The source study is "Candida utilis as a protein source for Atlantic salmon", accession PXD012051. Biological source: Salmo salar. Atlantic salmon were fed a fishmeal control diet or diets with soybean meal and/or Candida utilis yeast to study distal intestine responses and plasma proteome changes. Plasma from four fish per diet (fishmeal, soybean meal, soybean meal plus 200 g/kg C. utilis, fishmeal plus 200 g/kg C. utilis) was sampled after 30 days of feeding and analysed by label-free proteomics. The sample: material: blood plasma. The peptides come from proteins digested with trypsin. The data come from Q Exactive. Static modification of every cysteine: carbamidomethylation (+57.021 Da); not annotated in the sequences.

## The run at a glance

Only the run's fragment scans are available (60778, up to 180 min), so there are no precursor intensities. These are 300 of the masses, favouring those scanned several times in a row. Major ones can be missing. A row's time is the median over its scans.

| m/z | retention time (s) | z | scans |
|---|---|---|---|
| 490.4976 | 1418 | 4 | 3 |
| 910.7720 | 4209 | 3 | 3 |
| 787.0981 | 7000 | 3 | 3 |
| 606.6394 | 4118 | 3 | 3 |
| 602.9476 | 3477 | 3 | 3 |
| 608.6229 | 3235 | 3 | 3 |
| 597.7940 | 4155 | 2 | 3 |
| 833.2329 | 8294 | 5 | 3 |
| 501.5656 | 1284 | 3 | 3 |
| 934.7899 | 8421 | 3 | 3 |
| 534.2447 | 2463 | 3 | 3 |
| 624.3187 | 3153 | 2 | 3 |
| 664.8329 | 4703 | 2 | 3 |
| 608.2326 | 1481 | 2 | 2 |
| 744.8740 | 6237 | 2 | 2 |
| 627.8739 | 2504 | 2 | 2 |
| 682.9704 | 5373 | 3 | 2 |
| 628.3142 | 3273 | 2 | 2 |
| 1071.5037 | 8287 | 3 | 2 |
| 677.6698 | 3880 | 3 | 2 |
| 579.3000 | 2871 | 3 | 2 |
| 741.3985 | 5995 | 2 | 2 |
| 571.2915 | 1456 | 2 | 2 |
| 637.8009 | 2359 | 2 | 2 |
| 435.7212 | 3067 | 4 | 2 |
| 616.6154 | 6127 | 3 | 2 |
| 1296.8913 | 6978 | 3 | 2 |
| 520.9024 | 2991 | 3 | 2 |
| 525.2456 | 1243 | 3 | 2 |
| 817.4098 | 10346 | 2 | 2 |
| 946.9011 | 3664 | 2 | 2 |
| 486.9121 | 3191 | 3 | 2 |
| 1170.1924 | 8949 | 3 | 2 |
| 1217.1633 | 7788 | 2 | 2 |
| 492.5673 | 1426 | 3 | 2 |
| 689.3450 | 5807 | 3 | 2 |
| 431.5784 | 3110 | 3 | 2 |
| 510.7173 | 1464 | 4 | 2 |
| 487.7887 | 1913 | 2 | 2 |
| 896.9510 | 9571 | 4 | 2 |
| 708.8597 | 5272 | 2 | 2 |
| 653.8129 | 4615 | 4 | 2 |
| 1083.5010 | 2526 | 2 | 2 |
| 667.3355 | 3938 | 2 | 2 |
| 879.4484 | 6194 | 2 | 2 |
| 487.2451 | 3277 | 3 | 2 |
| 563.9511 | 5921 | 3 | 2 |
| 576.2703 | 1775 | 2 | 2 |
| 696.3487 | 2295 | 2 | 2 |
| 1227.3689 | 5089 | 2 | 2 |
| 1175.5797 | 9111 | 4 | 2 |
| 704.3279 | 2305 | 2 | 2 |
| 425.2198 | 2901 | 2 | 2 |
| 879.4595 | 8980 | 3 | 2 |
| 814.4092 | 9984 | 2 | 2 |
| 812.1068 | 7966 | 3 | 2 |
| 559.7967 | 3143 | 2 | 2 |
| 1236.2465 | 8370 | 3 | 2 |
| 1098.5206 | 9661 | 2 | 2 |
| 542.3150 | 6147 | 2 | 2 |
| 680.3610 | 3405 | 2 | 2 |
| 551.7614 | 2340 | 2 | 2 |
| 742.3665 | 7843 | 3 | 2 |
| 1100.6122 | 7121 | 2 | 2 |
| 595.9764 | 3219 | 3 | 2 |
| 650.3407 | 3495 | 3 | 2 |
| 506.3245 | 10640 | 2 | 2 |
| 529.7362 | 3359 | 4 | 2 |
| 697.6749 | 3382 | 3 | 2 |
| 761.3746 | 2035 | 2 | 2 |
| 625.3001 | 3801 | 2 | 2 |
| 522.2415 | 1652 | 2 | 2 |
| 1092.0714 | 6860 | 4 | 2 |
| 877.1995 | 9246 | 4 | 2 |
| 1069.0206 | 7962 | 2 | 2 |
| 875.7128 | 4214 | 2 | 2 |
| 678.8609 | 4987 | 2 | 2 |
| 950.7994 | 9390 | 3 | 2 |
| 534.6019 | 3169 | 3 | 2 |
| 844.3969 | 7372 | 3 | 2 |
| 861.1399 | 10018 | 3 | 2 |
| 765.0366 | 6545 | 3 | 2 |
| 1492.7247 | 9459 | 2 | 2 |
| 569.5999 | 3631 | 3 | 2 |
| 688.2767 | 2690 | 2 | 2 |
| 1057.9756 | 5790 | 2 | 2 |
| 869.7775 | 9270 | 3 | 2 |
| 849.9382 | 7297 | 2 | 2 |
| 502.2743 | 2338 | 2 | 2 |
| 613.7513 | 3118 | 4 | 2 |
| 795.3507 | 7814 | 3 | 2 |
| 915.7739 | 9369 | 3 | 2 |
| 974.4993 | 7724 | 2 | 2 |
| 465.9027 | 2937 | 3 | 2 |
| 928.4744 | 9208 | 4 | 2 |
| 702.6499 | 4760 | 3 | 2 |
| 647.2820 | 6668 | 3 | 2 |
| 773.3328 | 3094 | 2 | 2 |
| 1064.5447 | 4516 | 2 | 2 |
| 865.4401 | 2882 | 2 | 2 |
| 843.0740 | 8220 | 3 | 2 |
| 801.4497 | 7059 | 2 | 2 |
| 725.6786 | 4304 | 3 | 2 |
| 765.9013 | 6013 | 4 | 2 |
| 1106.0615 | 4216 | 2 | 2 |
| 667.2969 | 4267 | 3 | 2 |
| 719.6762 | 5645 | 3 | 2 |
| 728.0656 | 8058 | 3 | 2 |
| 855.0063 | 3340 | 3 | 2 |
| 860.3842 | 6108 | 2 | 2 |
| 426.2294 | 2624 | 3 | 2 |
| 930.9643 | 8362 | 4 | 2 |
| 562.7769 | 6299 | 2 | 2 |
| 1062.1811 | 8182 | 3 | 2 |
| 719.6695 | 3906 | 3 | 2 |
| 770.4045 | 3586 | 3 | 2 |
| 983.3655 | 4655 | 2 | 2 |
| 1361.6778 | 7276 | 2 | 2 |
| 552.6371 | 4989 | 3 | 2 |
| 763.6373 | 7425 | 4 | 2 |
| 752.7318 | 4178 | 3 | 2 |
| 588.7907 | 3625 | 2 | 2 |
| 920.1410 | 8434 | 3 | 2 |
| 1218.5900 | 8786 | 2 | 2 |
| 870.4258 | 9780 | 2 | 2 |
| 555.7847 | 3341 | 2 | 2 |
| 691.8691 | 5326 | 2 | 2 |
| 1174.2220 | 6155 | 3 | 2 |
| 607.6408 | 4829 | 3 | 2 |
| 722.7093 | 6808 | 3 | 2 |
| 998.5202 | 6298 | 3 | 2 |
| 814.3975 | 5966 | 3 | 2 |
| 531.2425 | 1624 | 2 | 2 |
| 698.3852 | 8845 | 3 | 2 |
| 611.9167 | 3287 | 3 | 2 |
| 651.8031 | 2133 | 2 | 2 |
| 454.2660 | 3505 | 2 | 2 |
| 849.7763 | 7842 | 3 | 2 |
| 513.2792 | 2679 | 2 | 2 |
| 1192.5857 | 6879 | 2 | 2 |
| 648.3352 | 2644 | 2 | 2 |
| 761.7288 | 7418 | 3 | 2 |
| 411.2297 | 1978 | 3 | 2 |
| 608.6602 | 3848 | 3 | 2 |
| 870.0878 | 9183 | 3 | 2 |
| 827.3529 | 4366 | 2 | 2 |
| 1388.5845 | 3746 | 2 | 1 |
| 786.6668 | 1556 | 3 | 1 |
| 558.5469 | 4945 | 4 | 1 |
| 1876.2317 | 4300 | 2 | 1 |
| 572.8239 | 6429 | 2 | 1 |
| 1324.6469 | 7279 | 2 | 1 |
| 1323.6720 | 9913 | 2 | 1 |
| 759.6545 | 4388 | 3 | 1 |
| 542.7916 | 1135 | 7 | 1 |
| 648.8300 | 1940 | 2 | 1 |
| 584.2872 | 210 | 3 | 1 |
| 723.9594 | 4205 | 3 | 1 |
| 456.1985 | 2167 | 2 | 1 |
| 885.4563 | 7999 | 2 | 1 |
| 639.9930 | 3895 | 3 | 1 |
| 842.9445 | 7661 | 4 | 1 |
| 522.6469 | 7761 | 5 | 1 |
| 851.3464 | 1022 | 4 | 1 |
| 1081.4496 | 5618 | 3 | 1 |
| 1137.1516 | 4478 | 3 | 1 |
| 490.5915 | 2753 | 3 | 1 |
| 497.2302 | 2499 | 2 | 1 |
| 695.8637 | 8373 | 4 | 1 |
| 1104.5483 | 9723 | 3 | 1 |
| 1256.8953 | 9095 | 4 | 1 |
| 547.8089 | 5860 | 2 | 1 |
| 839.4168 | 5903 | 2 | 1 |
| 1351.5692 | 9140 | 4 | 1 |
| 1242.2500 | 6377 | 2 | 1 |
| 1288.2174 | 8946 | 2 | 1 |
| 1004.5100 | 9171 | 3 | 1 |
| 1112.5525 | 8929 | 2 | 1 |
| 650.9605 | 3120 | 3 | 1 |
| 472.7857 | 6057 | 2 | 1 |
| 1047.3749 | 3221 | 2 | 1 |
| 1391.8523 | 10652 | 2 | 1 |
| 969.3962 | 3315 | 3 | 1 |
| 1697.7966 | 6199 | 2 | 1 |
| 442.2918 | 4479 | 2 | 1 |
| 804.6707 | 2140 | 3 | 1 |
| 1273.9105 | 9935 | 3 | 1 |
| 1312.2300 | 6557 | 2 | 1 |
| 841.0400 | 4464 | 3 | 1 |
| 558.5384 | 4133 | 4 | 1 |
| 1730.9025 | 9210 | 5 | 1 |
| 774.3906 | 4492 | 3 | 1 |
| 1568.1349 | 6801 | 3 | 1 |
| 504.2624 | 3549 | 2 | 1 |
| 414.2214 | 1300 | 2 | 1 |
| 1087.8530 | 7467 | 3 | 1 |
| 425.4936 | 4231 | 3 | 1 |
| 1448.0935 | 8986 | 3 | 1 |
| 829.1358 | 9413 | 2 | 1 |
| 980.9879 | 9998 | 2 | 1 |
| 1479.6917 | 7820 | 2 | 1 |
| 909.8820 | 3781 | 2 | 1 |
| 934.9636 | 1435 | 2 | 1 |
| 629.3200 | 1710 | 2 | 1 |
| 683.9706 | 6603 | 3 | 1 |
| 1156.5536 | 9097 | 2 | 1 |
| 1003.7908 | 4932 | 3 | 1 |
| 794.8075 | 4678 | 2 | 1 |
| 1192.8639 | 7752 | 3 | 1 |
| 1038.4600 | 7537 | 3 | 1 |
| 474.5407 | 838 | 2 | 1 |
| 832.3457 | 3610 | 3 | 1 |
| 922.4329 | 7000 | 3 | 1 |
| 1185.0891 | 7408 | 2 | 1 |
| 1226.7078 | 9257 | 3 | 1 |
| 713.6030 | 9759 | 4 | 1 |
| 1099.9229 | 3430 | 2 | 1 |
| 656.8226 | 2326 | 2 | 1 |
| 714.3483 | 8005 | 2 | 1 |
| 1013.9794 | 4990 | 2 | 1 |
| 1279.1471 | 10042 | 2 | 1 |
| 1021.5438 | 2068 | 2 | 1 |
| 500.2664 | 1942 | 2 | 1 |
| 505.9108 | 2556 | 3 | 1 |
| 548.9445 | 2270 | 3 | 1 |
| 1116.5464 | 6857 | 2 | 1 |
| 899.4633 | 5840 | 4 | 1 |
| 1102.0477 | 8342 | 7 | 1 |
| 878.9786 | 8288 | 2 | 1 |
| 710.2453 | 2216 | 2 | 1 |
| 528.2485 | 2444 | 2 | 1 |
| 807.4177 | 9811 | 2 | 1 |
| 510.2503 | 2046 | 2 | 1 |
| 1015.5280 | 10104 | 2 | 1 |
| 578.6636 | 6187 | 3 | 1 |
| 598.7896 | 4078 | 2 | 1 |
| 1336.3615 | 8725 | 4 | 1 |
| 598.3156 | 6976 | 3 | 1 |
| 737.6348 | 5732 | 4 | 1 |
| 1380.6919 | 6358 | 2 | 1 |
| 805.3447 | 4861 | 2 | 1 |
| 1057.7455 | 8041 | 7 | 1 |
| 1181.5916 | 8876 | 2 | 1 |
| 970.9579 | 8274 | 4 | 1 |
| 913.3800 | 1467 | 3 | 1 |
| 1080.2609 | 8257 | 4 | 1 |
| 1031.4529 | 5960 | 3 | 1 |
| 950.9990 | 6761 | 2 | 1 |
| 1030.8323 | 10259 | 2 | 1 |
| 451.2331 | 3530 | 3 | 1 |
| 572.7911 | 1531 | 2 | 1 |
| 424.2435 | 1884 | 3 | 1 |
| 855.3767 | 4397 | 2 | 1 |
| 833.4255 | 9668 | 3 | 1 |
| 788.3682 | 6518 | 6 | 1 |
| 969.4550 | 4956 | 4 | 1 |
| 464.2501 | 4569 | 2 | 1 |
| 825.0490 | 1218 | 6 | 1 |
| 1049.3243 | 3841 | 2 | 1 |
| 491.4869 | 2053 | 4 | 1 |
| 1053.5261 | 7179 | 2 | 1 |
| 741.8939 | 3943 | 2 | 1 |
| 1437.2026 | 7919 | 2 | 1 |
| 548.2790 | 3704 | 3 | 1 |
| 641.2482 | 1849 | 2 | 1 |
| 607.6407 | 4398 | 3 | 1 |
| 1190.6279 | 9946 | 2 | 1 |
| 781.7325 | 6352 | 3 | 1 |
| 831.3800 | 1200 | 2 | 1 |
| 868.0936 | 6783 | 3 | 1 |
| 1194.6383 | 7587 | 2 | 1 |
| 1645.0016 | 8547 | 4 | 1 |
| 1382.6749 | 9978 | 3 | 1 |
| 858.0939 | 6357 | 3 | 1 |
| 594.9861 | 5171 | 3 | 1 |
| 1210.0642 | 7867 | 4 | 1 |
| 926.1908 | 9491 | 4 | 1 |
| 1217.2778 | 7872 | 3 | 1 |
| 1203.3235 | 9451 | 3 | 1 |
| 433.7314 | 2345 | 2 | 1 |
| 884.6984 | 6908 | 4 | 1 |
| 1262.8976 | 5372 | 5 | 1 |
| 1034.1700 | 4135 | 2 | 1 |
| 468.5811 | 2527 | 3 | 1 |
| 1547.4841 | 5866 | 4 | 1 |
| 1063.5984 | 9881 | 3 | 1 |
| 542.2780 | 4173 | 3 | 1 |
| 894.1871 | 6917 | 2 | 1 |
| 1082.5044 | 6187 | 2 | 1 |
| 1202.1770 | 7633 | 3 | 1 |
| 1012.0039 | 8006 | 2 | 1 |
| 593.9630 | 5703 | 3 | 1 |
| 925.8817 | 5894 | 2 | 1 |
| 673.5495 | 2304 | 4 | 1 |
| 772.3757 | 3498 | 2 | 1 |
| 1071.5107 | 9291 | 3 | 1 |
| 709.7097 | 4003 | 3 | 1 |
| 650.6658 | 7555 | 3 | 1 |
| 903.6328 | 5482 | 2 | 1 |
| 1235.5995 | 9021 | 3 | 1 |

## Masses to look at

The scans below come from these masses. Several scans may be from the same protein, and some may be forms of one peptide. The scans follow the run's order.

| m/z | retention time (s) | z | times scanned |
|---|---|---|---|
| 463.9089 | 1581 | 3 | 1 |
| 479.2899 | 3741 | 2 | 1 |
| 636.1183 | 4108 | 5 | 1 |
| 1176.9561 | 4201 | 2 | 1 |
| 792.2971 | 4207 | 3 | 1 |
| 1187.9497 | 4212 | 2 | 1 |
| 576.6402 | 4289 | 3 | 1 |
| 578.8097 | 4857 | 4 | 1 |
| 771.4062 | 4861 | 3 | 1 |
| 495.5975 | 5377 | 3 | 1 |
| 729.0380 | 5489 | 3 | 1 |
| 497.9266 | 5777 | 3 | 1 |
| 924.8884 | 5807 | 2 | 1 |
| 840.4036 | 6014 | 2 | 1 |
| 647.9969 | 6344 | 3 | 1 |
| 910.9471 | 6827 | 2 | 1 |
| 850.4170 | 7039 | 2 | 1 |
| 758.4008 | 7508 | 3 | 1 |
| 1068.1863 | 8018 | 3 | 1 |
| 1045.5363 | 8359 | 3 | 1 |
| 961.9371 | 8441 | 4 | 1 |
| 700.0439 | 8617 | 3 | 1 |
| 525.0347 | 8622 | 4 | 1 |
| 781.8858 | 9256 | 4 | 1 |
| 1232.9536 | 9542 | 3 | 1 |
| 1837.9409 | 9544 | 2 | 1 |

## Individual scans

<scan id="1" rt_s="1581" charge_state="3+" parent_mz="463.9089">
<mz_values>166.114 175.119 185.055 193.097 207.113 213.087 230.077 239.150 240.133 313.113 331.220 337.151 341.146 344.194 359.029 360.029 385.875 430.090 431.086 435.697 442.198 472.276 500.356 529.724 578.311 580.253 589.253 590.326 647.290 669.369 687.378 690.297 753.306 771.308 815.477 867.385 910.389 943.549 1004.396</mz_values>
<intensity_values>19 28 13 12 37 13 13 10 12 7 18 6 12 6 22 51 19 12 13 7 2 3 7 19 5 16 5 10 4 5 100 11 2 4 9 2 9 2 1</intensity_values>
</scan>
First choice: AYPDQKPGTSGLR
Confidence: very strong
Source protein: Phosphoglucomutase-1 (pgm1, B5DG72)
Matched peaks: 175.12: y1, 207.11: a2, 341.15: int PDQ, 344.19: y7 2+, 385.88: y11 3+, 472.28: y9 2+, 578.31: y11 2+, 590.33: y6, 669.37: y7-H2O, 687.38: y7, 815.48: y8, 943.55: y9

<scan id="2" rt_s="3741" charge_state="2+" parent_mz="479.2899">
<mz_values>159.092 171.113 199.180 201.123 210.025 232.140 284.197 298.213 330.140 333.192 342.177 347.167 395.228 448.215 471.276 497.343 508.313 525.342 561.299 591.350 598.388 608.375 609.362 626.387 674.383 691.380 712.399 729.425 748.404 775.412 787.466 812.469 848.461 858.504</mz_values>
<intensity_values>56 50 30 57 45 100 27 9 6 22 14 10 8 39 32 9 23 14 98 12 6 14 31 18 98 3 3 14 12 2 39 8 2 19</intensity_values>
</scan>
First choice: VAILLTDGR
Confidence: very strong
Source protein: Collagen alpha-1(XXII) chain isoform X1 (LOC106570233, A0A1S3M3L4)
Matched peaks: 171.11: b2, 232.14: y2, 284.20: b3, 298.21: int AIL, 330.14: y3-NH3, 347.17: y3, 448.22: y4, 561.30: y5, 674.38: y6, 787.47: y7, 858.50: y8

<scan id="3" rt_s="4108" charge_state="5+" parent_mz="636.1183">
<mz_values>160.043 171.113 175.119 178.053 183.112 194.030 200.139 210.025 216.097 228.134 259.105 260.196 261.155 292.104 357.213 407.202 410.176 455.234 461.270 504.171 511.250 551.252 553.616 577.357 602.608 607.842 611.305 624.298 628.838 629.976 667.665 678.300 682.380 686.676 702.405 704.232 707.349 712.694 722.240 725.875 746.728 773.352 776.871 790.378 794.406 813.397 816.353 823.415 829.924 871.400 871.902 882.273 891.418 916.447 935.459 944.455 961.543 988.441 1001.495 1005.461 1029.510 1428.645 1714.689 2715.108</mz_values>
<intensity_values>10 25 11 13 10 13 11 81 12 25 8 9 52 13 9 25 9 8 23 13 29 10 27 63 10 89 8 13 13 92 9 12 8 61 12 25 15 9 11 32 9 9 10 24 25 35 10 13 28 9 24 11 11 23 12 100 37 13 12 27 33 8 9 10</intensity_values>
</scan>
First choice: VGISGNFDTNIGIGGDAHIRPGYCKDTVNK as its M+1 isotope
Confidence: strong
Source protein: Complement component C9 (c9, A0A1S3LT49)
Matched peaks: 171.11: int GI, 200.14: int NI-CO, 216.10: int TN, 228.13: int NI, 259.11: int SGN, 261.16: y2, 357.21: b4, 461.27: y4, 511.25: b6-NH3, 553.62: y14 3+, 629.98: y17 3+, 667.67: y18 3+, 686.68: y19 3+, 725.88: y12 2+, 773.35: b8-NH3, 790.38: b8, 794.41: y13 2+, 829.92: y14 2+, 891.42: b9, 935.46: y17-H2O 2+, 944.46: y17 2+, 988.44: b10-NH3, 1005.46: b10, 1029.51: y19 2+

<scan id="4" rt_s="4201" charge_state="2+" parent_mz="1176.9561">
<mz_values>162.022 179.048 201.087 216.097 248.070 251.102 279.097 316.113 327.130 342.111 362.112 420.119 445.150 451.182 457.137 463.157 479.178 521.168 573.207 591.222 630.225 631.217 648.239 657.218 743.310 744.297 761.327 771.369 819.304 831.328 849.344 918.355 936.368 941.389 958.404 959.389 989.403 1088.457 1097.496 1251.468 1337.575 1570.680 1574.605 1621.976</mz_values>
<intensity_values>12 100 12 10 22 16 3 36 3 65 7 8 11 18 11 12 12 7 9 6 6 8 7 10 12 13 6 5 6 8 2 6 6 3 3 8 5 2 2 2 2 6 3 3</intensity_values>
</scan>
First choice: SCNTQGLSGATCSGDTVAEDYC
Confidence: strong
Source protein: Complement component C9 (c9, A0A1S3LT49)
Matched peaks: 179.05: y1, 201.09: int AE, 216.10: int NT, 248.07: b2, 251.10: int DY-CO, 279.10: int DY, 316.11: int AED, 342.11: y2, 362.11: b3, 420.12: int CSGD, 445.15: b4-H2O, 457.14: y3, 463.16: b4, 479.18: int AEDY, 573.21: b5-H2O, 591.22: b5, 630.23: b6-H2O, 631.22: b6-NH3, 648.24: b6, 657.22: y5, 743.31: b7-H2O, 744.30: b7-NH3, 761.33: b7, 831.33: b8-NH3, 958.40: b10-H2O, 959.39: b10-NH3

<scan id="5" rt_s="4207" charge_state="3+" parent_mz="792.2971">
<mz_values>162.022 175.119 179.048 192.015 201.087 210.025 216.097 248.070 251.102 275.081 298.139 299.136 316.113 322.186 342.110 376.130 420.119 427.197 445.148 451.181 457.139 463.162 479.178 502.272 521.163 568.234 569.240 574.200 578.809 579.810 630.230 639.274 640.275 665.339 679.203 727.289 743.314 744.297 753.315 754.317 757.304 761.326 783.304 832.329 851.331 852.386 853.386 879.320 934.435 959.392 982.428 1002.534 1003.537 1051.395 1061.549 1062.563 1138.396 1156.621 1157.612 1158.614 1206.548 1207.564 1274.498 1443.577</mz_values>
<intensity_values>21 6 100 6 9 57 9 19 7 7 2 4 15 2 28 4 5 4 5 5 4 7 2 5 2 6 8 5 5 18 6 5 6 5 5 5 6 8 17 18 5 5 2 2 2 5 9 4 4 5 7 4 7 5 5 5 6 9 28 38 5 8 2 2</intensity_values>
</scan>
First choice: SCNTQGLSGATCSGDTVAEDYC with a sodium ion in place of a proton (+21.982 Da); the site is not settled
Confidence: weak
Source protein: Complement component C9 (c9, A0A1S3LT49), if the peptide is right
Matched peaks: 179.05: y1, 216.10: int SGA, 248.07: b2, 342.11: y2, 376.13: int CNT, 420.12: int CSGD, 445.15: b4-H2O, 457.14: y3, 463.16: b4, 574.20: b5-NH3, 630.23: b6-H2O, 679.20: y5, 743.31: b7-H2O, 744.30: b7-NH3, 761.33: b7, 879.32: y7, 959.39: b10-NH3, 1138.40: y10

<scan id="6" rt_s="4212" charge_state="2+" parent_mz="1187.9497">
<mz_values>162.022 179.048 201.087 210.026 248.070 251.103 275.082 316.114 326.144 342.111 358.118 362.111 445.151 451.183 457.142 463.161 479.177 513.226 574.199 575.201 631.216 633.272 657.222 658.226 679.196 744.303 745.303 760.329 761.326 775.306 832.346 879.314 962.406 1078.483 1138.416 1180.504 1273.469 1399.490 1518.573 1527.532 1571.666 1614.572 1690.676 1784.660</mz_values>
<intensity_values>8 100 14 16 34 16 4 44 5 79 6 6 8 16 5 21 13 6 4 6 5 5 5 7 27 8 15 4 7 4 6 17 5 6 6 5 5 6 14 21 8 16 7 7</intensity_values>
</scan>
Relative to scan 4, the neutral mass is about 21.99 Da heavier. The peaks in common include that scan's b2, b3, b4, b7, y1, y2 and y3. Shifted by that mass: that scan's y5 to 679.20.
First choice: SCNTQGLSGATCSGDTVAEDYC with a sodium ion in place of a proton (+21.982 Da); the site is not settled
Confidence: strong
Source protein: Complement component C9 (c9, A0A1S3LT49)
Matched peaks: 179.05: y1, 248.07: b2, 275.08: int CN, 342.11: y2, 362.11: b3, 445.15: b4-H2O, 457.14: y3, 463.16: b4, 574.20: b5-NH3, 631.22: b6-NH3, 679.20: y5, 744.30: b7-NH3, 761.33: b7, 879.31: y7, 1138.42: y10, 1399.49: y12, 1527.53: y14, 1614.57: y15, 1784.66: y17

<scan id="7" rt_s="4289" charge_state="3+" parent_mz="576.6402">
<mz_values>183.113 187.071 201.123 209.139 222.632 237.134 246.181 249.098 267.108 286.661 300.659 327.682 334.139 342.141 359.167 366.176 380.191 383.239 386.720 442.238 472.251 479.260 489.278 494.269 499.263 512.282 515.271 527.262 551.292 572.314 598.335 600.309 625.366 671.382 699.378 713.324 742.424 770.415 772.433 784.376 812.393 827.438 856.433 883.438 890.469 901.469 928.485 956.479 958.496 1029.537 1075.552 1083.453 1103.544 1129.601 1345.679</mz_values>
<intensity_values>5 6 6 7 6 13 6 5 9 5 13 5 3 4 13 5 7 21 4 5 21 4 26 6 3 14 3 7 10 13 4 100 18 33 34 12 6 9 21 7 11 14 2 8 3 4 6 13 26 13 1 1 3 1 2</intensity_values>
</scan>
First choice: SRDLQVAGEFLEHVK
Confidence: very strong
Source protein: Complement component C9 (c9, A0A1S3LT49)
Matched peaks: 187.07: int GE, 209.14: int HV-CO, 237.13: int HV, 246.18: y2, 249.10: int EH-H2O, 267.11: int EH, 300.66: b5 2+, 334.14: int GEF, 342.14: b3-NH3, 359.17: b3, 366.18: int EHV, 380.19: int LEH, 383.24: y3, 386.72: y6 2+, 442.24: y7-H2O 2+, 472.25: b4, 479.26: int LEHV, 494.27: y4-H2O, 512.28: y4, 515.27: y9 2+, 527.26: int FLEH, 572.31: a5, 600.31: b5, 625.37: y5, 671.38: a6, 699.38: b6, 742.42: a7, 770.42: b7, 772.43: y6, 827.44: b8, 901.47: y7, 928.49: a9, 956.48: b9, 958.50: y8, 1029.54: y9, 1075.55: a10, 1103.54: b10, 1345.68: b12

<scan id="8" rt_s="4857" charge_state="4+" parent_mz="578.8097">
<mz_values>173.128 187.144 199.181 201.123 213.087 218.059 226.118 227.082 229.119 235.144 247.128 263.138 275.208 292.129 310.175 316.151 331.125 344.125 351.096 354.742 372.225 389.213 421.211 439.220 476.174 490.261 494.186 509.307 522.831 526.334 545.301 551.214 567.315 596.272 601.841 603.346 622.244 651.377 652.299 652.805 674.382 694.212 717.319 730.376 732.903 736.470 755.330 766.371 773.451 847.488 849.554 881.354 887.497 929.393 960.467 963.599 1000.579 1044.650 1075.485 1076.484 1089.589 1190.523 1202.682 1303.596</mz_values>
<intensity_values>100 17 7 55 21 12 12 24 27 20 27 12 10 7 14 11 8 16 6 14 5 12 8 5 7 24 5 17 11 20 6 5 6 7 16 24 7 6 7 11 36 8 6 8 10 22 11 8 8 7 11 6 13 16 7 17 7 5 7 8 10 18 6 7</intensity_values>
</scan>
First choice: SGGEYQLIYVLNQDTIKDKK
Confidence: strong
Source protein: Complement component C9 (c9, A0A1S3LT49)
Matched peaks: 275.21: y2, 331.13: b4, 372.23: y3-H2O, 476.17: b5-H2O, 494.19: b5, 545.30: y9 2+, 601.84: y10 2+, 622.24: b6, 651.38: y11 2+, 717.32: b7-H2O, 732.90: y12 2+, 847.49: y7, 1089.59: y9, 1202.68: y10
Another precursor seems to contribute: SIDLLDDTEYKEYK, charge 3, m/z 577.95; its peaks: 201.12: b2, 310.18: y2, 316.15: b3, 439.22: y3, 567.32: y4, 730.38: y5, 960.47: y7, 1190.52: y9

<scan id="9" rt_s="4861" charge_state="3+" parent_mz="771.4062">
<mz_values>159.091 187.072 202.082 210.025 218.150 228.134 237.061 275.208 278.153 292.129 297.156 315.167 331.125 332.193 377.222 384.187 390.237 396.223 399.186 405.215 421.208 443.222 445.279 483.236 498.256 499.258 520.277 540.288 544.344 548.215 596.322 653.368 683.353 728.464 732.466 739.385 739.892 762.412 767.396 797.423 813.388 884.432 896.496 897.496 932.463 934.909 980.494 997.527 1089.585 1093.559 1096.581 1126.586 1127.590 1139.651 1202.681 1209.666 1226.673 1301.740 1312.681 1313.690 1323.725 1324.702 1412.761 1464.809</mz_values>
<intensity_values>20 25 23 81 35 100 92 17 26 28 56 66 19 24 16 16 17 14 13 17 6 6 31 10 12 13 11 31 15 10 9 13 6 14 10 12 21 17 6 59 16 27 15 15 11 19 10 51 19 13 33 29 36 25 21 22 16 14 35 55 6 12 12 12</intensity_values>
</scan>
The same neutral mass as scan 8, at another charge and at about the same time. Shared peaks include scan 8's b4, y2, y9 and y10.
First choice: SGGEYQLIYVLNQDTIKDKK
Confidence: strong
Source protein: Complement component C9 (c9, A0A1S3LT49)
Matched peaks: 202.08: b3, 275.21: y2, 331.13: b4, 390.24: y3, 732.47: y6, 1089.59: y9, 1202.68: y10, 1301.74: y11, 1464.81: y12

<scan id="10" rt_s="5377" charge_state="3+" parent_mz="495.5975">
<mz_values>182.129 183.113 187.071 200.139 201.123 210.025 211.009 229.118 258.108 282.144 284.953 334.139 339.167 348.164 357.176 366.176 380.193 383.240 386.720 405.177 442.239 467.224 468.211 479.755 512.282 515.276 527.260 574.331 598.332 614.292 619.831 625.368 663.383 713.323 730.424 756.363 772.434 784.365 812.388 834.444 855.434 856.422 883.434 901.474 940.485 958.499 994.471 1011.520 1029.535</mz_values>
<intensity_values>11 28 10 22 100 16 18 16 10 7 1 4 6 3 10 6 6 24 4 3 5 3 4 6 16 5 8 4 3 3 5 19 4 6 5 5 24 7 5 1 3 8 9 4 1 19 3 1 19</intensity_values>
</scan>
Against scan 7, the neutral mass is about 243.13 Da lighter. Recurring here: that scan's y4, y5, y6, y6 2+, y7, y8, y9 and y9 2+. Moved by the same mass: scan 7's b4 to 229.12 (b2 here), b5 to 357.18 (b3 here).
First choice: DLQVAGEFLEHVK
Confidence: very strong
Source protein: Complement component C9 (c9, A0A1S3LT49)
Matched peaks: 187.07: int GE, 201.12: a2, 229.12: b2, 258.11: int AGE, 334.14: int GEF, 339.17: b3-H2O, 348.16: int EHV-H2O, 357.18: b3, 366.18: int EHV, 380.19: int LEH, 383.24: y3, 386.72: y6 2+, 405.18: int AGEF, 442.24: y7-H2O 2+, 479.76: y8 2+, 512.28: y4, 515.28: y9 2+, 527.26: int FLEH, 619.83: y11-H2O 2+, 625.37: y5, 772.43: y6, 901.47: y7, 940.49: y8-H2O, 958.50: y8, 1011.52: y9-H2O, 1029.54: y9

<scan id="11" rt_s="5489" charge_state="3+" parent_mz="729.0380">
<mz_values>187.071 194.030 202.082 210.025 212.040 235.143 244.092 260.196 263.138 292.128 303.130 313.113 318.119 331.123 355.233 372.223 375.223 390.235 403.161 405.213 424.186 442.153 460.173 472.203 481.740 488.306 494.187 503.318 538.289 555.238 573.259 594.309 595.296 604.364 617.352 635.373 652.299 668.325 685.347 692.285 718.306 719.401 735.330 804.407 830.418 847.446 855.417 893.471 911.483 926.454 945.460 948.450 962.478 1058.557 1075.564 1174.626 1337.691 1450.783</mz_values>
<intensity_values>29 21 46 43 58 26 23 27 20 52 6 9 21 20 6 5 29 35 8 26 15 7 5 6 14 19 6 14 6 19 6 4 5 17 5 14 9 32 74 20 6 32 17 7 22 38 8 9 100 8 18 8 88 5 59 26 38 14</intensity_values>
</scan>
Compared with scan 9, the neutral mass is about 127.10 Da lighter. The peaks in common include that scan's b3 and b4. Moved by the same mass: scan 9's y9 to 962.48 (y8 here), y10 to 1075.56 (y9 here), y11 to 1174.63 (y10 here), y12 to 1337.69 (y11 here).
First choice: SGGEYQLIYVLN[Deamidated]QDTIKDK
Confidence: strong
Source protein: Complement component C9 (c9, A0A1S3LT49)
Matched peaks: 187.07: int GE, 202.08: b3, 235.14: int YV-CO, 244.09: int N[Deamidated]Q, 263.14: int YV, 292.13: int YQ, 303.13: a4, 313.11: b4-H2O, 331.12: b4, 355.23: int QLI, 372.22: y3-H2O, 390.24: y3, 405.21: int YQL, 472.20: int LN[Deamidated]QD, 481.74: y8 2+, 494.19: b5, 503.32: y4, 538.29: y9 2+, 604.36: y5, 718.31: b7-NH3, 719.40: y6, 735.33: b7, 847.45: y7, 945.46: y8-NH3, 962.48: y8, 1075.56: y9, 1174.63: y10, 1337.69: y11, 1450.78: y12

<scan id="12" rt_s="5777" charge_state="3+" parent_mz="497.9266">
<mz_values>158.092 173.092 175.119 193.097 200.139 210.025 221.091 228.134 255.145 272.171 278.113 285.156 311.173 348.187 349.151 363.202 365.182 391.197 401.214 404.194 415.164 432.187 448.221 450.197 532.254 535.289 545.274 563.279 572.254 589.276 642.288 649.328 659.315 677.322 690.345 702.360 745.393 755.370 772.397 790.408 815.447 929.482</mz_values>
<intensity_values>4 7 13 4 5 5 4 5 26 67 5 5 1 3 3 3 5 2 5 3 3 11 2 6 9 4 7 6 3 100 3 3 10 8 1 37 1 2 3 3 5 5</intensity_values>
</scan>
First choice: TAGYGINILGMEPR
Confidence: very strong
Source protein: Complement component C9 (c9, A0A1S3LT49)
Matched peaks: 158.09: y1-NH3, 173.09: b2, 175.12: y1, 193.10: int GY-CO, 200.14: int IN-CO, 221.09: int GY, 228.13: int IN, 255.15: y2-NH3, 272.17: y2, 278.11: int GYG, 285.16: int GIN, 349.15: int AGYG, 391.20: int GYGI, 401.21: y3, 415.16: int GMEP, 432.19: b5-H2O, 448.22: int YGIN, 450.20: b5, 532.25: y4, 535.29: a6, 545.27: b6-H2O, 563.28: b6, 572.25: y5-NH3, 589.28: y5, 649.33: a7, 659.32: b7-H2O, 677.32: b7, 702.36: y6, 772.40: b8-H2O, 790.41: b8, 815.45: y7, 929.48: y8

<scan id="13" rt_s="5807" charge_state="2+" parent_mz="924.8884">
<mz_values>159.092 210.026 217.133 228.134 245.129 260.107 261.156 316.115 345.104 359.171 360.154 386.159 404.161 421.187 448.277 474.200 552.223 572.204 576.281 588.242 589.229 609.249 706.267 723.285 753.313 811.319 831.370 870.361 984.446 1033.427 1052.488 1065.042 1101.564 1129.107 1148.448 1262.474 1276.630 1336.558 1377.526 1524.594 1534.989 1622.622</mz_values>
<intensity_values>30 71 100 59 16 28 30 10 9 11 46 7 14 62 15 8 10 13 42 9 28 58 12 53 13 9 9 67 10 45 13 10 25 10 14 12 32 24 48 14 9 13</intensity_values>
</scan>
First choice: INPFN[Deamidated]NDYFNGMCNK
Confidence: strong
Runners-up: INPFNN[Deamidated]DYFNGMCNK - very weak
Source protein: Complement component C9 (c9, A0A1S3LT49)
Matched peaks for the leading candidate: 217.13: int PF-CO, 228.13: b2, 245.13: int PF, 261.16: y2, 345.10: int N[Deamidated]ND, 359.17: int NPF, 360.15: int PFN[Deamidated], 404.16: y3-NH3, 421.19: y3, 474.20: int NPFN[Deamidated], 552.22: y4, 589.23: int PFN[Deamidated]ND, 609.25: y5, 706.27: y6-NH3, 723.29: y6, 811.32: y13 2+, 870.36: y7, 1033.43: y8, 1148.45: y9, 1262.47: y10, 1377.53: y11, 1524.59: y12

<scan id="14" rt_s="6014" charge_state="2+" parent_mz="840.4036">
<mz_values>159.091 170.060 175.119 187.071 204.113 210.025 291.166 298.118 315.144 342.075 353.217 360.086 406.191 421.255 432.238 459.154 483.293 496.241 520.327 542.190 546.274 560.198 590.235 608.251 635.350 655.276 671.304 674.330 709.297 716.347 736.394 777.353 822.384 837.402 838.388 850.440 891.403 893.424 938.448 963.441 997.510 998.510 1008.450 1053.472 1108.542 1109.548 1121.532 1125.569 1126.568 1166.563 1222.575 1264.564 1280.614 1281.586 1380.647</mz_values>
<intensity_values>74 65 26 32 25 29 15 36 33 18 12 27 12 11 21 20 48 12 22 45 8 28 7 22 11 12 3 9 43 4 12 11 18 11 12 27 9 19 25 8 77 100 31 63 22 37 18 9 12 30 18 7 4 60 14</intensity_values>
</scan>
First choice: EGLVDIN[Deamidated]TYQNWAR
Confidence: very strong
Source protein: Complement component C9 (c9, A0A1S3LT49)
Matched peaks: 159.09: imm. W, 175.12: y1, 187.07: b2, 432.24: y3, 496.24: b5-H2O, 546.27: y4, 674.33: y5, 837.40: y6, 938.45: y7, 1053.47: y8, 1166.56: y9, 1264.56: y10-NH3, 1281.59: y10, 1380.65: y11

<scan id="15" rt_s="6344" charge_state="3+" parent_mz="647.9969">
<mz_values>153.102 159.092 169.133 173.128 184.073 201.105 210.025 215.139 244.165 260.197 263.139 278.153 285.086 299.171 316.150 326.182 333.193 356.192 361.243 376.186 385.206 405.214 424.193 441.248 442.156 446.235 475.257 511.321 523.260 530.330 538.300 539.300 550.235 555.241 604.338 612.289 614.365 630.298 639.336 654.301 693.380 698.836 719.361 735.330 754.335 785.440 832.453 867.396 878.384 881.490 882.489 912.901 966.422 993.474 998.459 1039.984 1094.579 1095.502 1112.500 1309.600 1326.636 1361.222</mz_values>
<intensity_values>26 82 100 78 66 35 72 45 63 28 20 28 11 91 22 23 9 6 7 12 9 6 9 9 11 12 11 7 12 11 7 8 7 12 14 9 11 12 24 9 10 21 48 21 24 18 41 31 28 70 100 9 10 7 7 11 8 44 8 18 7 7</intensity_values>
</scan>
Against scan 11, the neutral mass is about 243.12 Da lighter. Recurring here: that scan's b7. Moved by the same mass: scan 11's y4 to 260.20 (y2 here), y5 to 361.24 (y3 here), y7 to 604.34 (y5 here), y8 to 719.36 (y6 here), y9 to 832.45 (y7 here).
First choice: SGGEYQLIYVLN[Deamidated]QDTIK
Confidence: strong
Source protein: Complement component C9 (c9, A0A1S3LT49)
Matched peaks: 184.07: b3-H2O, 260.20: y2, 361.24: y3, 604.34: y5, 719.36: y6, 735.33: b7, 832.45: y7, 993.47: b9-H2O, 1094.58: y9

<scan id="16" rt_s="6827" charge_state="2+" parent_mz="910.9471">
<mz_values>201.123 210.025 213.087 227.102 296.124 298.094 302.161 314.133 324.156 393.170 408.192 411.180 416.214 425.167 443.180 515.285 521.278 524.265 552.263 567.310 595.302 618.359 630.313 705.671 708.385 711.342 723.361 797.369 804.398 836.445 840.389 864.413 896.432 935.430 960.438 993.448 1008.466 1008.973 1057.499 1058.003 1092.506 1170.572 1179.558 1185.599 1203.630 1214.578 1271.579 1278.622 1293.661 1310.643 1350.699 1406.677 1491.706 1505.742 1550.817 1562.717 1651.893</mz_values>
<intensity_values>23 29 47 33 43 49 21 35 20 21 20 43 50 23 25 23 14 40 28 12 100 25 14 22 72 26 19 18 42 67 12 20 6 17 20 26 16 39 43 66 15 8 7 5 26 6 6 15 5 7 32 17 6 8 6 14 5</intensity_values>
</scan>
First choice: QWVSNLVESFDVGPDK as its M+1 isotope
Confidence: strong
Source protein: Collagen alpha-1(XXII) chain isoform X1 (LOC106570233, A0A1S3M3L4)
Matched peaks: 416.21: y4, 515.29: y5, 630.31: y6, 711.34: b6-NH3, 864.41: y8, 993.45: y9, 1092.51: y10, 1406.68: y13, 1505.74: y14

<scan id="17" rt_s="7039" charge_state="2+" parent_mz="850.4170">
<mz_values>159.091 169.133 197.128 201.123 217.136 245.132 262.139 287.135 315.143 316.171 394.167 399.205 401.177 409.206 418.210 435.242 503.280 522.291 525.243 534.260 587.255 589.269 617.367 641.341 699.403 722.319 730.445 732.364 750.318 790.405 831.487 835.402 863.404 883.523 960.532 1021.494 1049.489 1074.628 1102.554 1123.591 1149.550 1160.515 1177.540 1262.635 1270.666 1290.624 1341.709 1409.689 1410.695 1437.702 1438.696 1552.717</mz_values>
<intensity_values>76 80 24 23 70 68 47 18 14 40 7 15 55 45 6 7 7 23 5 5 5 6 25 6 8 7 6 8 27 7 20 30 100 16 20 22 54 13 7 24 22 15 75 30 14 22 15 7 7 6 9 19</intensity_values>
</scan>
First choice: REDWYLWQIFDK as its M+1 isotope
Confidence: very strong
Source protein: Collagen alpha-1(XXII) chain isoform X1 (LOC106570233, A0A1S3M3L4)
Matched peaks: 159.09: imm. W, 262.14: y2, 315.14: int WQ, 401.18: b3, 409.21: y3, 522.29: y4, 525.24: b7 2+, 587.26: b4, 589.27: b8 2+, 722.32: a5, 750.32: b5, 835.40: a6, 863.40: b6, 1049.49: b7, 1149.55: a8, 1160.52: b8-NH3, 1177.54: b8, 1262.64: a9, 1290.62: b9, 1409.69: a10, 1410.70: a10 M+1, 1437.70: b10, 1438.70: b10 M+1, 1552.72: b11

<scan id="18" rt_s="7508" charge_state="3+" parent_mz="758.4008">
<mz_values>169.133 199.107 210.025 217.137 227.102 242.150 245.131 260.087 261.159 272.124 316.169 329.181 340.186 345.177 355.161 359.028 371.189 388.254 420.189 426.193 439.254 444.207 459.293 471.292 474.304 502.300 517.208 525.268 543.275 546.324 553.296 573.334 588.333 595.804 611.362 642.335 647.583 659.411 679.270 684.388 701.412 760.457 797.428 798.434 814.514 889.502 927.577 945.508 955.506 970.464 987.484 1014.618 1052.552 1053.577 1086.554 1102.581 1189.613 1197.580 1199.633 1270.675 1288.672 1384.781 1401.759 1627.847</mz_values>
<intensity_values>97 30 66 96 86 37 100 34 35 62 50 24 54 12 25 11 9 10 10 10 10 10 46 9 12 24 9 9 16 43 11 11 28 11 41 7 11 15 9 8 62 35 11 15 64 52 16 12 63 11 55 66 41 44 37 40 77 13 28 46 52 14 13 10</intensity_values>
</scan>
First choice: SDGLAVVGVFLQVGNENANLQK as its M+1 isotope
Confidence: strong
Source protein: Carbonic anhydrase (LOC106590208, A0A1S3Q8Z2)
Matched peaks: 260.09: b3, 355.16: b4-H2O, 388.25: y3, 426.19: b5-H2O, 444.21: b5, 502.30: y4, 525.27: b6-H2O, 543.28: b6, 573.33: y5, 642.34: b7, 798.43: b9, 945.51: b10, 970.46: y9-NH3, 987.48: y9, 1086.55: y10, 1197.58: y11-NH3

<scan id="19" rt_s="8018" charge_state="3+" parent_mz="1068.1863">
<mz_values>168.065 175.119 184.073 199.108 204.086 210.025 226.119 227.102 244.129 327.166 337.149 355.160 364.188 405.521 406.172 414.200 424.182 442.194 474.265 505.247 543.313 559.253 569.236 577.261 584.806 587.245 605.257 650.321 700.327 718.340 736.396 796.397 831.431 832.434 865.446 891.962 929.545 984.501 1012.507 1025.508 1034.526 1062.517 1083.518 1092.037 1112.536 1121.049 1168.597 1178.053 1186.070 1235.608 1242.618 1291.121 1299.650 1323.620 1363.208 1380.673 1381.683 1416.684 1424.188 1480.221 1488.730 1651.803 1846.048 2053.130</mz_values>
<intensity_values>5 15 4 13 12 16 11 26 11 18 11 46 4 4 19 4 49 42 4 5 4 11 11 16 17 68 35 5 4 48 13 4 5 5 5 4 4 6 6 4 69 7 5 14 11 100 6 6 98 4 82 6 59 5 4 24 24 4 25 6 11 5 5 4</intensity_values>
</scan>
First choice: GDPGNPGLPGFSGPKGPSGPAGPVGPEGKQGMSGR as its M+2 isotope
Confidence: very weak
Runners-up: GDPGN[Deamidated]PGLPGFSGPKGPSGPAGPVGPEGKQGMSGR as its M+1 isotope - very weak
Source protein: Collagen alpha-1(XXII) chain isoform X1 (LOC106570233, A0A1S3M3L4), if the peptide is right
Matched peaks for the leading candidate: 175.12: y1, 650.32: y13 2+, 718.34: b16 2+, 1299.65: y13, 1323.62: y29-NH3 2+, 1380.67: y30 2+, 1651.80: y18-NH3

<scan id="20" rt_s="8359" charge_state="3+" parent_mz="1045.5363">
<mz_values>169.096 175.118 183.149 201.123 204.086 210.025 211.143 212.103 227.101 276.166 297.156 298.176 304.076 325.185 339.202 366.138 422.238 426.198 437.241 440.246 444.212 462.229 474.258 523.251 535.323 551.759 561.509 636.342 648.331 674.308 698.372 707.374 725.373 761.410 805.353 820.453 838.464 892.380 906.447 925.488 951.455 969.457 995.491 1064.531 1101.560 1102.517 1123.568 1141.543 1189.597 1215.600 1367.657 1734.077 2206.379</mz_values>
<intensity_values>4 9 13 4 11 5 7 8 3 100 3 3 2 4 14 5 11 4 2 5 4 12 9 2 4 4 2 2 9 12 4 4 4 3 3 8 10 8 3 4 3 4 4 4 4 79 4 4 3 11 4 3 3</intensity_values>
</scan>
First choice: TVGDAPALLSSEPEPIQTLIPLSMPDAN[Deamidated]TR
Confidence: strong
Source protein: Complement component C9 (c9, A0A1S3LT49)
Matched peaks: 169.10: int AP, 175.12: y1, 183.15: int PI-CO, 201.12: b2, 211.14: int PI, 227.10: int EP, 276.17: y2, 298.18: int PLS, 339.20: int PIQ, 426.20: b5-H2O, 437.24: int PEPI, 440.25: int PIQT, 444.21: b5, 462.23: y4, 523.25: b6-H2O, 551.76: y10 2+, 674.31: y6, 707.37: b8-H2O, 805.35: y7, 820.45: b9-H2O, 838.46: b9, 892.38: y8, 925.49: b10, 1102.52: y10, 1123.57: b12-H2O, 1215.60: y11, 1367.66: b14

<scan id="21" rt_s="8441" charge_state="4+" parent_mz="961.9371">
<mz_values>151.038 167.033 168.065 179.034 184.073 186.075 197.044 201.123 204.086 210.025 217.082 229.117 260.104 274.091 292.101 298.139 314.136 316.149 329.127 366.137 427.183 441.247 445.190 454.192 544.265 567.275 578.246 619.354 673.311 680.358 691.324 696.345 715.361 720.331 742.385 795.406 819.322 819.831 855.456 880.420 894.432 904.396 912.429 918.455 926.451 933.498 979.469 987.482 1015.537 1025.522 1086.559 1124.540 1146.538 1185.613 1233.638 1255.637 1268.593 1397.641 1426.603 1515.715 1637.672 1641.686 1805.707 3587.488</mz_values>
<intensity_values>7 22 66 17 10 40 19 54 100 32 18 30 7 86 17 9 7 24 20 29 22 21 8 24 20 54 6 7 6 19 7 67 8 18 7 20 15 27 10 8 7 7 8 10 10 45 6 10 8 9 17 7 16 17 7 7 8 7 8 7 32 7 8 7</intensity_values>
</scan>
First choice: not identified

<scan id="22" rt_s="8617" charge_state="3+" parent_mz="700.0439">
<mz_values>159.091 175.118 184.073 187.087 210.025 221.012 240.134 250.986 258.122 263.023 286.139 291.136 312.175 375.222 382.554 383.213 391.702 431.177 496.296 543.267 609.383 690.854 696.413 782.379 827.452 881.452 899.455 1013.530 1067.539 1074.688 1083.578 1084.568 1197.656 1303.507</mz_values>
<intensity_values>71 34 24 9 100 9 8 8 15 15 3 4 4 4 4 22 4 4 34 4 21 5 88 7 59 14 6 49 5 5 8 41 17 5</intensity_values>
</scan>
First choice: EKDGLWAVLAWMSILAHR as its M+2 isotope
Confidence: very strong
Source protein: Phosphoglucomutase-1 (pgm1, B5DG72)
Matched peaks: 159.09: imm. W, 175.12: y1, 187.09: b3 2+, 240.13: b2-H2O, 258.12: int WA, 286.14: int DGL, 312.18: y2, 383.21: y3, 496.30: y4, 543.27: b5, 609.38: y5, 696.41: y6, 782.38: b7-H2O, 827.45: y7, 881.45: b8-H2O, 899.46: b8, 1013.53: y8, 1067.54: y9-NH3, 1083.58: b10, 1084.57: y9, 1197.66: y10

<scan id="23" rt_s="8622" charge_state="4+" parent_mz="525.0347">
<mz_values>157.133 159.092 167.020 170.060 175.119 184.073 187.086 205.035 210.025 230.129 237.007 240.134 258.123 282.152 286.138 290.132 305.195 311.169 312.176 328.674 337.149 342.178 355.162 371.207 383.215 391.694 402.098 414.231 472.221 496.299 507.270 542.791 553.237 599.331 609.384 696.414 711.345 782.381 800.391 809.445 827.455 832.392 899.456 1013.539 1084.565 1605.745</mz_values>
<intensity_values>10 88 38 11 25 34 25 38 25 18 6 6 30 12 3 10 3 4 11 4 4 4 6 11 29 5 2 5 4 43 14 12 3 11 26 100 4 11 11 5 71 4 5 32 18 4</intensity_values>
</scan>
First choice: EKDGLWAVLAWMSILAHR as its M+1 isotope
Confidence: very strong
Source protein: Phosphoglucomutase-1 (pgm1, B5DG72)
Matched peaks: 159.09: imm. W, 175.12: y1, 187.09: b3 2+, 230.13: int WA-CO, 240.13: b2-H2O, 258.12: int WA, 286.14: int DGL, 305.20: y5 2+, 312.18: y2, 355.16: b3-H2O, 371.21: int LWA, 383.22: y3, 391.69: b7-H2O 2+, 414.23: y7 2+, 472.22: int DGLW, 496.30: y4, 507.27: y8 2+, 542.79: y9 2+, 599.33: y10 2+, 609.38: y5, 696.41: y6, 711.35: b6-H2O, 782.38: b7-H2O, 800.39: b7, 809.45: y7-H2O, 827.46: y7, 899.46: b8, 1013.54: y8, 1084.57: y9

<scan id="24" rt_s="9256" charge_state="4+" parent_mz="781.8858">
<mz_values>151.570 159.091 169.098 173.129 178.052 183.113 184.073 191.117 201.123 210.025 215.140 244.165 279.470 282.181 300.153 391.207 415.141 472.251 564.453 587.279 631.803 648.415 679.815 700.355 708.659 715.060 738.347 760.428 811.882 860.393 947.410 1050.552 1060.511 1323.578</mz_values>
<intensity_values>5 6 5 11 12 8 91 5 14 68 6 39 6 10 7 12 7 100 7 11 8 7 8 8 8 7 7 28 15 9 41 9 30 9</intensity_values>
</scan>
First choice: VTVFQTNAHYAENFIQSIISCIDPAER as its M+1 isotope
Confidence: strong
Source protein: Phosphoglucomutase-1 (pgm1, B5DG72)
Matched peaks: 169.10: int PA, 173.13: a2, 183.11: b2-H2O, 201.12: b2, 282.18: b3-H2O, 472.25: y4, 587.28: y5, 700.36: y6, 738.35: b13 2+, 811.88: b14 2+, 860.39: y7, 1060.51: y9

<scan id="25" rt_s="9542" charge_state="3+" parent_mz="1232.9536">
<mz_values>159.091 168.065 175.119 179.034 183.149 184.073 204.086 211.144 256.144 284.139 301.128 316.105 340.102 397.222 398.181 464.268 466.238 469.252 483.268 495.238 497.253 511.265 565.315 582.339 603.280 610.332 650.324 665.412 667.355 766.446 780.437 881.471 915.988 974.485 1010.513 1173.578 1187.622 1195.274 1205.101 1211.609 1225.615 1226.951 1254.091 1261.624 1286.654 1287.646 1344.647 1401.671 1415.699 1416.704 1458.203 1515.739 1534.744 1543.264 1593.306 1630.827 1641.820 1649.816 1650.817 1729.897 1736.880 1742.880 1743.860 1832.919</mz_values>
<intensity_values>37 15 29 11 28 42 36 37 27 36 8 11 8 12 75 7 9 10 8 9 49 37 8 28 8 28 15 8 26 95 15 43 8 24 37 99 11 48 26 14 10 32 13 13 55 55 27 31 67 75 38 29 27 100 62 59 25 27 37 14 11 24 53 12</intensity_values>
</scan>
First choice: LPWNVGLLNYETIAEETVSKEIYEDTYTLLR and an aluminium ion in place of three protons (+23.958 Da), position not fixed by the fragments
Confidence: strong
Source protein: Complement component C9 (c9, A0A1S3LT49)
Matched peaks: 159.09: imm. W, 175.12: y1, 183.15: a2, 211.14: b2, 256.14: int PW-CO, 284.14: int PW, 301.13: int WN, 397.22: b3, 398.18: int PWN, 483.27: a4, 497.25: y8-NH3 2+, 511.27: b4, 582.34: a5, 610.33: b5, 650.32: b6-NH3, 667.36: b6, 766.45: y6, 780.44: b7, 881.47: y7, 915.99: y15 2+, 1010.51: y8, 1173.58: y9, 1226.95: p-H2O 3+, 1286.65: y10, 1287.65: y10 M+1, 1415.70: y11, 1416.70: y11 M+1, 1515.74: y25 2+, 1630.83: y13, 1641.82: y28-H2O 2+, 1650.82: y28 2+, 1729.90: y14, 1743.86: y29 2+

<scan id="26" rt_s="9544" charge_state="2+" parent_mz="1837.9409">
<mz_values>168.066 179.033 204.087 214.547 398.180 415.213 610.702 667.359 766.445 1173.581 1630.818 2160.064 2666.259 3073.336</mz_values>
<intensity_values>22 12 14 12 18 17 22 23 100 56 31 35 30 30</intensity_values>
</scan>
First choice: LPWNVGLLNYETIAEETVSKEIYEDTYTLLR as its M+2 isotope
Confidence: weak
Source protein: Complement component C9 (c9, A0A1S3LT49), if the peptide is right
Matched peaks: 398.18: int PWN, 667.36: b6, 766.45: y6, 1173.58: y9, 1630.82: y13, 2160.06: y18, 2666.26: y22

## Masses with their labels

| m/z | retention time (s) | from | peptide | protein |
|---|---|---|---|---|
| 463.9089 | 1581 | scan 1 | AYPDQKPGTSGLR | pgm1 |
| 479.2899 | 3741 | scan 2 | VAILLTDGR | Collagen alpha-1(XXII) chain isoform X1 (A0A1S3M3L4) |
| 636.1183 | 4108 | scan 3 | VGISGNFDTNIGIGGDAHIRPGYCKDTVNK as its M+1 isotope | Complement component C9 (A0A1S3LT49) |
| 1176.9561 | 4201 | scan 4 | SCNTQGLSGATCSGDTVAEDYC | Complement component C9 (A0A1S3LT49) |
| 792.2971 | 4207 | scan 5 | SCNTQGLSGATCSGDTVAEDYC plus a sodium ion in place of a proton (+21.982 Da), site not determined (only a guess) | Complement component C9 (A0A1S3LT49), if the peptide is right |
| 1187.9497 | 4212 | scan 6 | SCNTQGLSGATCSGDTVAEDYC + a sodium ion in place of a proton (+21.982 Da) (site open) | Complement component C9 (A0A1S3LT49) |
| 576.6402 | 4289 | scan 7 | SRDLQVAGEFLEHVK | Complement component C9 (A0A1S3LT49) |
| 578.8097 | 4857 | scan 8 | SGGEYQLIYVLNQDTIKDKK | Complement component C9 (A0A1S3LT49) |
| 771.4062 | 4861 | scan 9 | SGGEYQLIYVLNQDTIKDKK | Complement component C9 (A0A1S3LT49) |
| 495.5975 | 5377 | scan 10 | DLQVAGEFLEHVK | Complement component C9 (A0A1S3LT49) |
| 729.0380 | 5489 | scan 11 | SGGEYQLIYVLN[Deamidated]QDTIKDK | Complement component C9 (A0A1S3LT49) |
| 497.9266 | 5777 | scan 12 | TAGYGINILGMEPR | Complement component C9 (A0A1S3LT49) |
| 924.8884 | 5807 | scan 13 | INPFN[Deamidated]NDYFNGMCNK (site uncertain) | Complement component C9 (A0A1S3LT49) |
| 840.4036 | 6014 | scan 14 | EGLVDIN[Deamidated]TYQNWAR | Complement component C9 (A0A1S3LT49) |
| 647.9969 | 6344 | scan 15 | SGGEYQLIYVLN[Deamidated]QDTIK | Complement component C9 (A0A1S3LT49) |
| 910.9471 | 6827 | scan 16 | QWVSNLVESFDVGPDK as its M+1 isotope | Collagen alpha-1(XXII) chain isoform X1 (A0A1S3M3L4) |
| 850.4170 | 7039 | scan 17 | REDWYLWQIFDK as its M+1 isotope | Collagen alpha-1(XXII) chain isoform X1 (A0A1S3M3L4) |
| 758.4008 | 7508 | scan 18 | SDGLAVVGVFLQVGNENANLQK as its M+1 isotope | Carbonic anhydrase (A0A1S3Q8Z2) |
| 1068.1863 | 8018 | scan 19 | GDPGNPGLPGFSGPKGPSGPAGPVGPEGKQGMSGR as its M+2 isotope (only a guess) | Collagen alpha-1(XXII) chain isoform X1 (A0A1S3M3L4), if the peptide is right |
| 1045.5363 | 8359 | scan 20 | TVGDAPALLSSEPEPIQTLIPLSMPDAN[Deamidated]TR | Complement component C9 (A0A1S3LT49) |
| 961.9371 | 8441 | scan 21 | unknown | - |
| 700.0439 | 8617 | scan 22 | EKDGLWAVLAWMSILAHR as its M+2 isotope | pgm1 |
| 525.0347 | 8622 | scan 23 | EKDGLWAVLAWMSILAHR as its M+1 isotope | pgm1 |
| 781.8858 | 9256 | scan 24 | VTVFQTNAHYAENFIQSIISCIDPAER as its M+1 isotope | pgm1 |
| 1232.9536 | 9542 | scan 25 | LPWNVGLLNYETIAEETVSKEIYEDTYTLLR plus an aluminium ion in place of three protons (+23.958 Da), site not determined | Complement component C9 (A0A1S3LT49) |
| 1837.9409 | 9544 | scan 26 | LPWNVGLLNYETIAEETVSKEIYEDTYTLLR as its M+2 isotope (uncertain) | Complement component C9 (A0A1S3LT49), if the peptide is right |

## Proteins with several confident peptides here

- Scans 1, 22, 23 and 24: 3 peptides of Phosphoglucomutase-1 (pgm1, B5DG72). These scans cover residues 11-23, 26-52 and 387-404 of its 561 residues.
- Scans 2, 16 and 17: 3 peptides of Collagen alpha-1(XXII) chain isoform X1 (LOC106570233, A0A1S3M3L4). These scans cover residues 60-75, 146-154 and 310-321 of its 1624 residues. Scan 19 may belong here too.
- Scans 3, 4, 6, 7, 8, 9, 10, 11, 12, 13, 14, 15, 20 and 25: 12 peptides of Complement component C9 (c9, A0A1S3LT49). These scans cover residues 160-188, 200-230, 308-322, 350-369, 381-410, 446-489 and 581-602 of its 602 residues. Scans 5 and 26 may belong here too.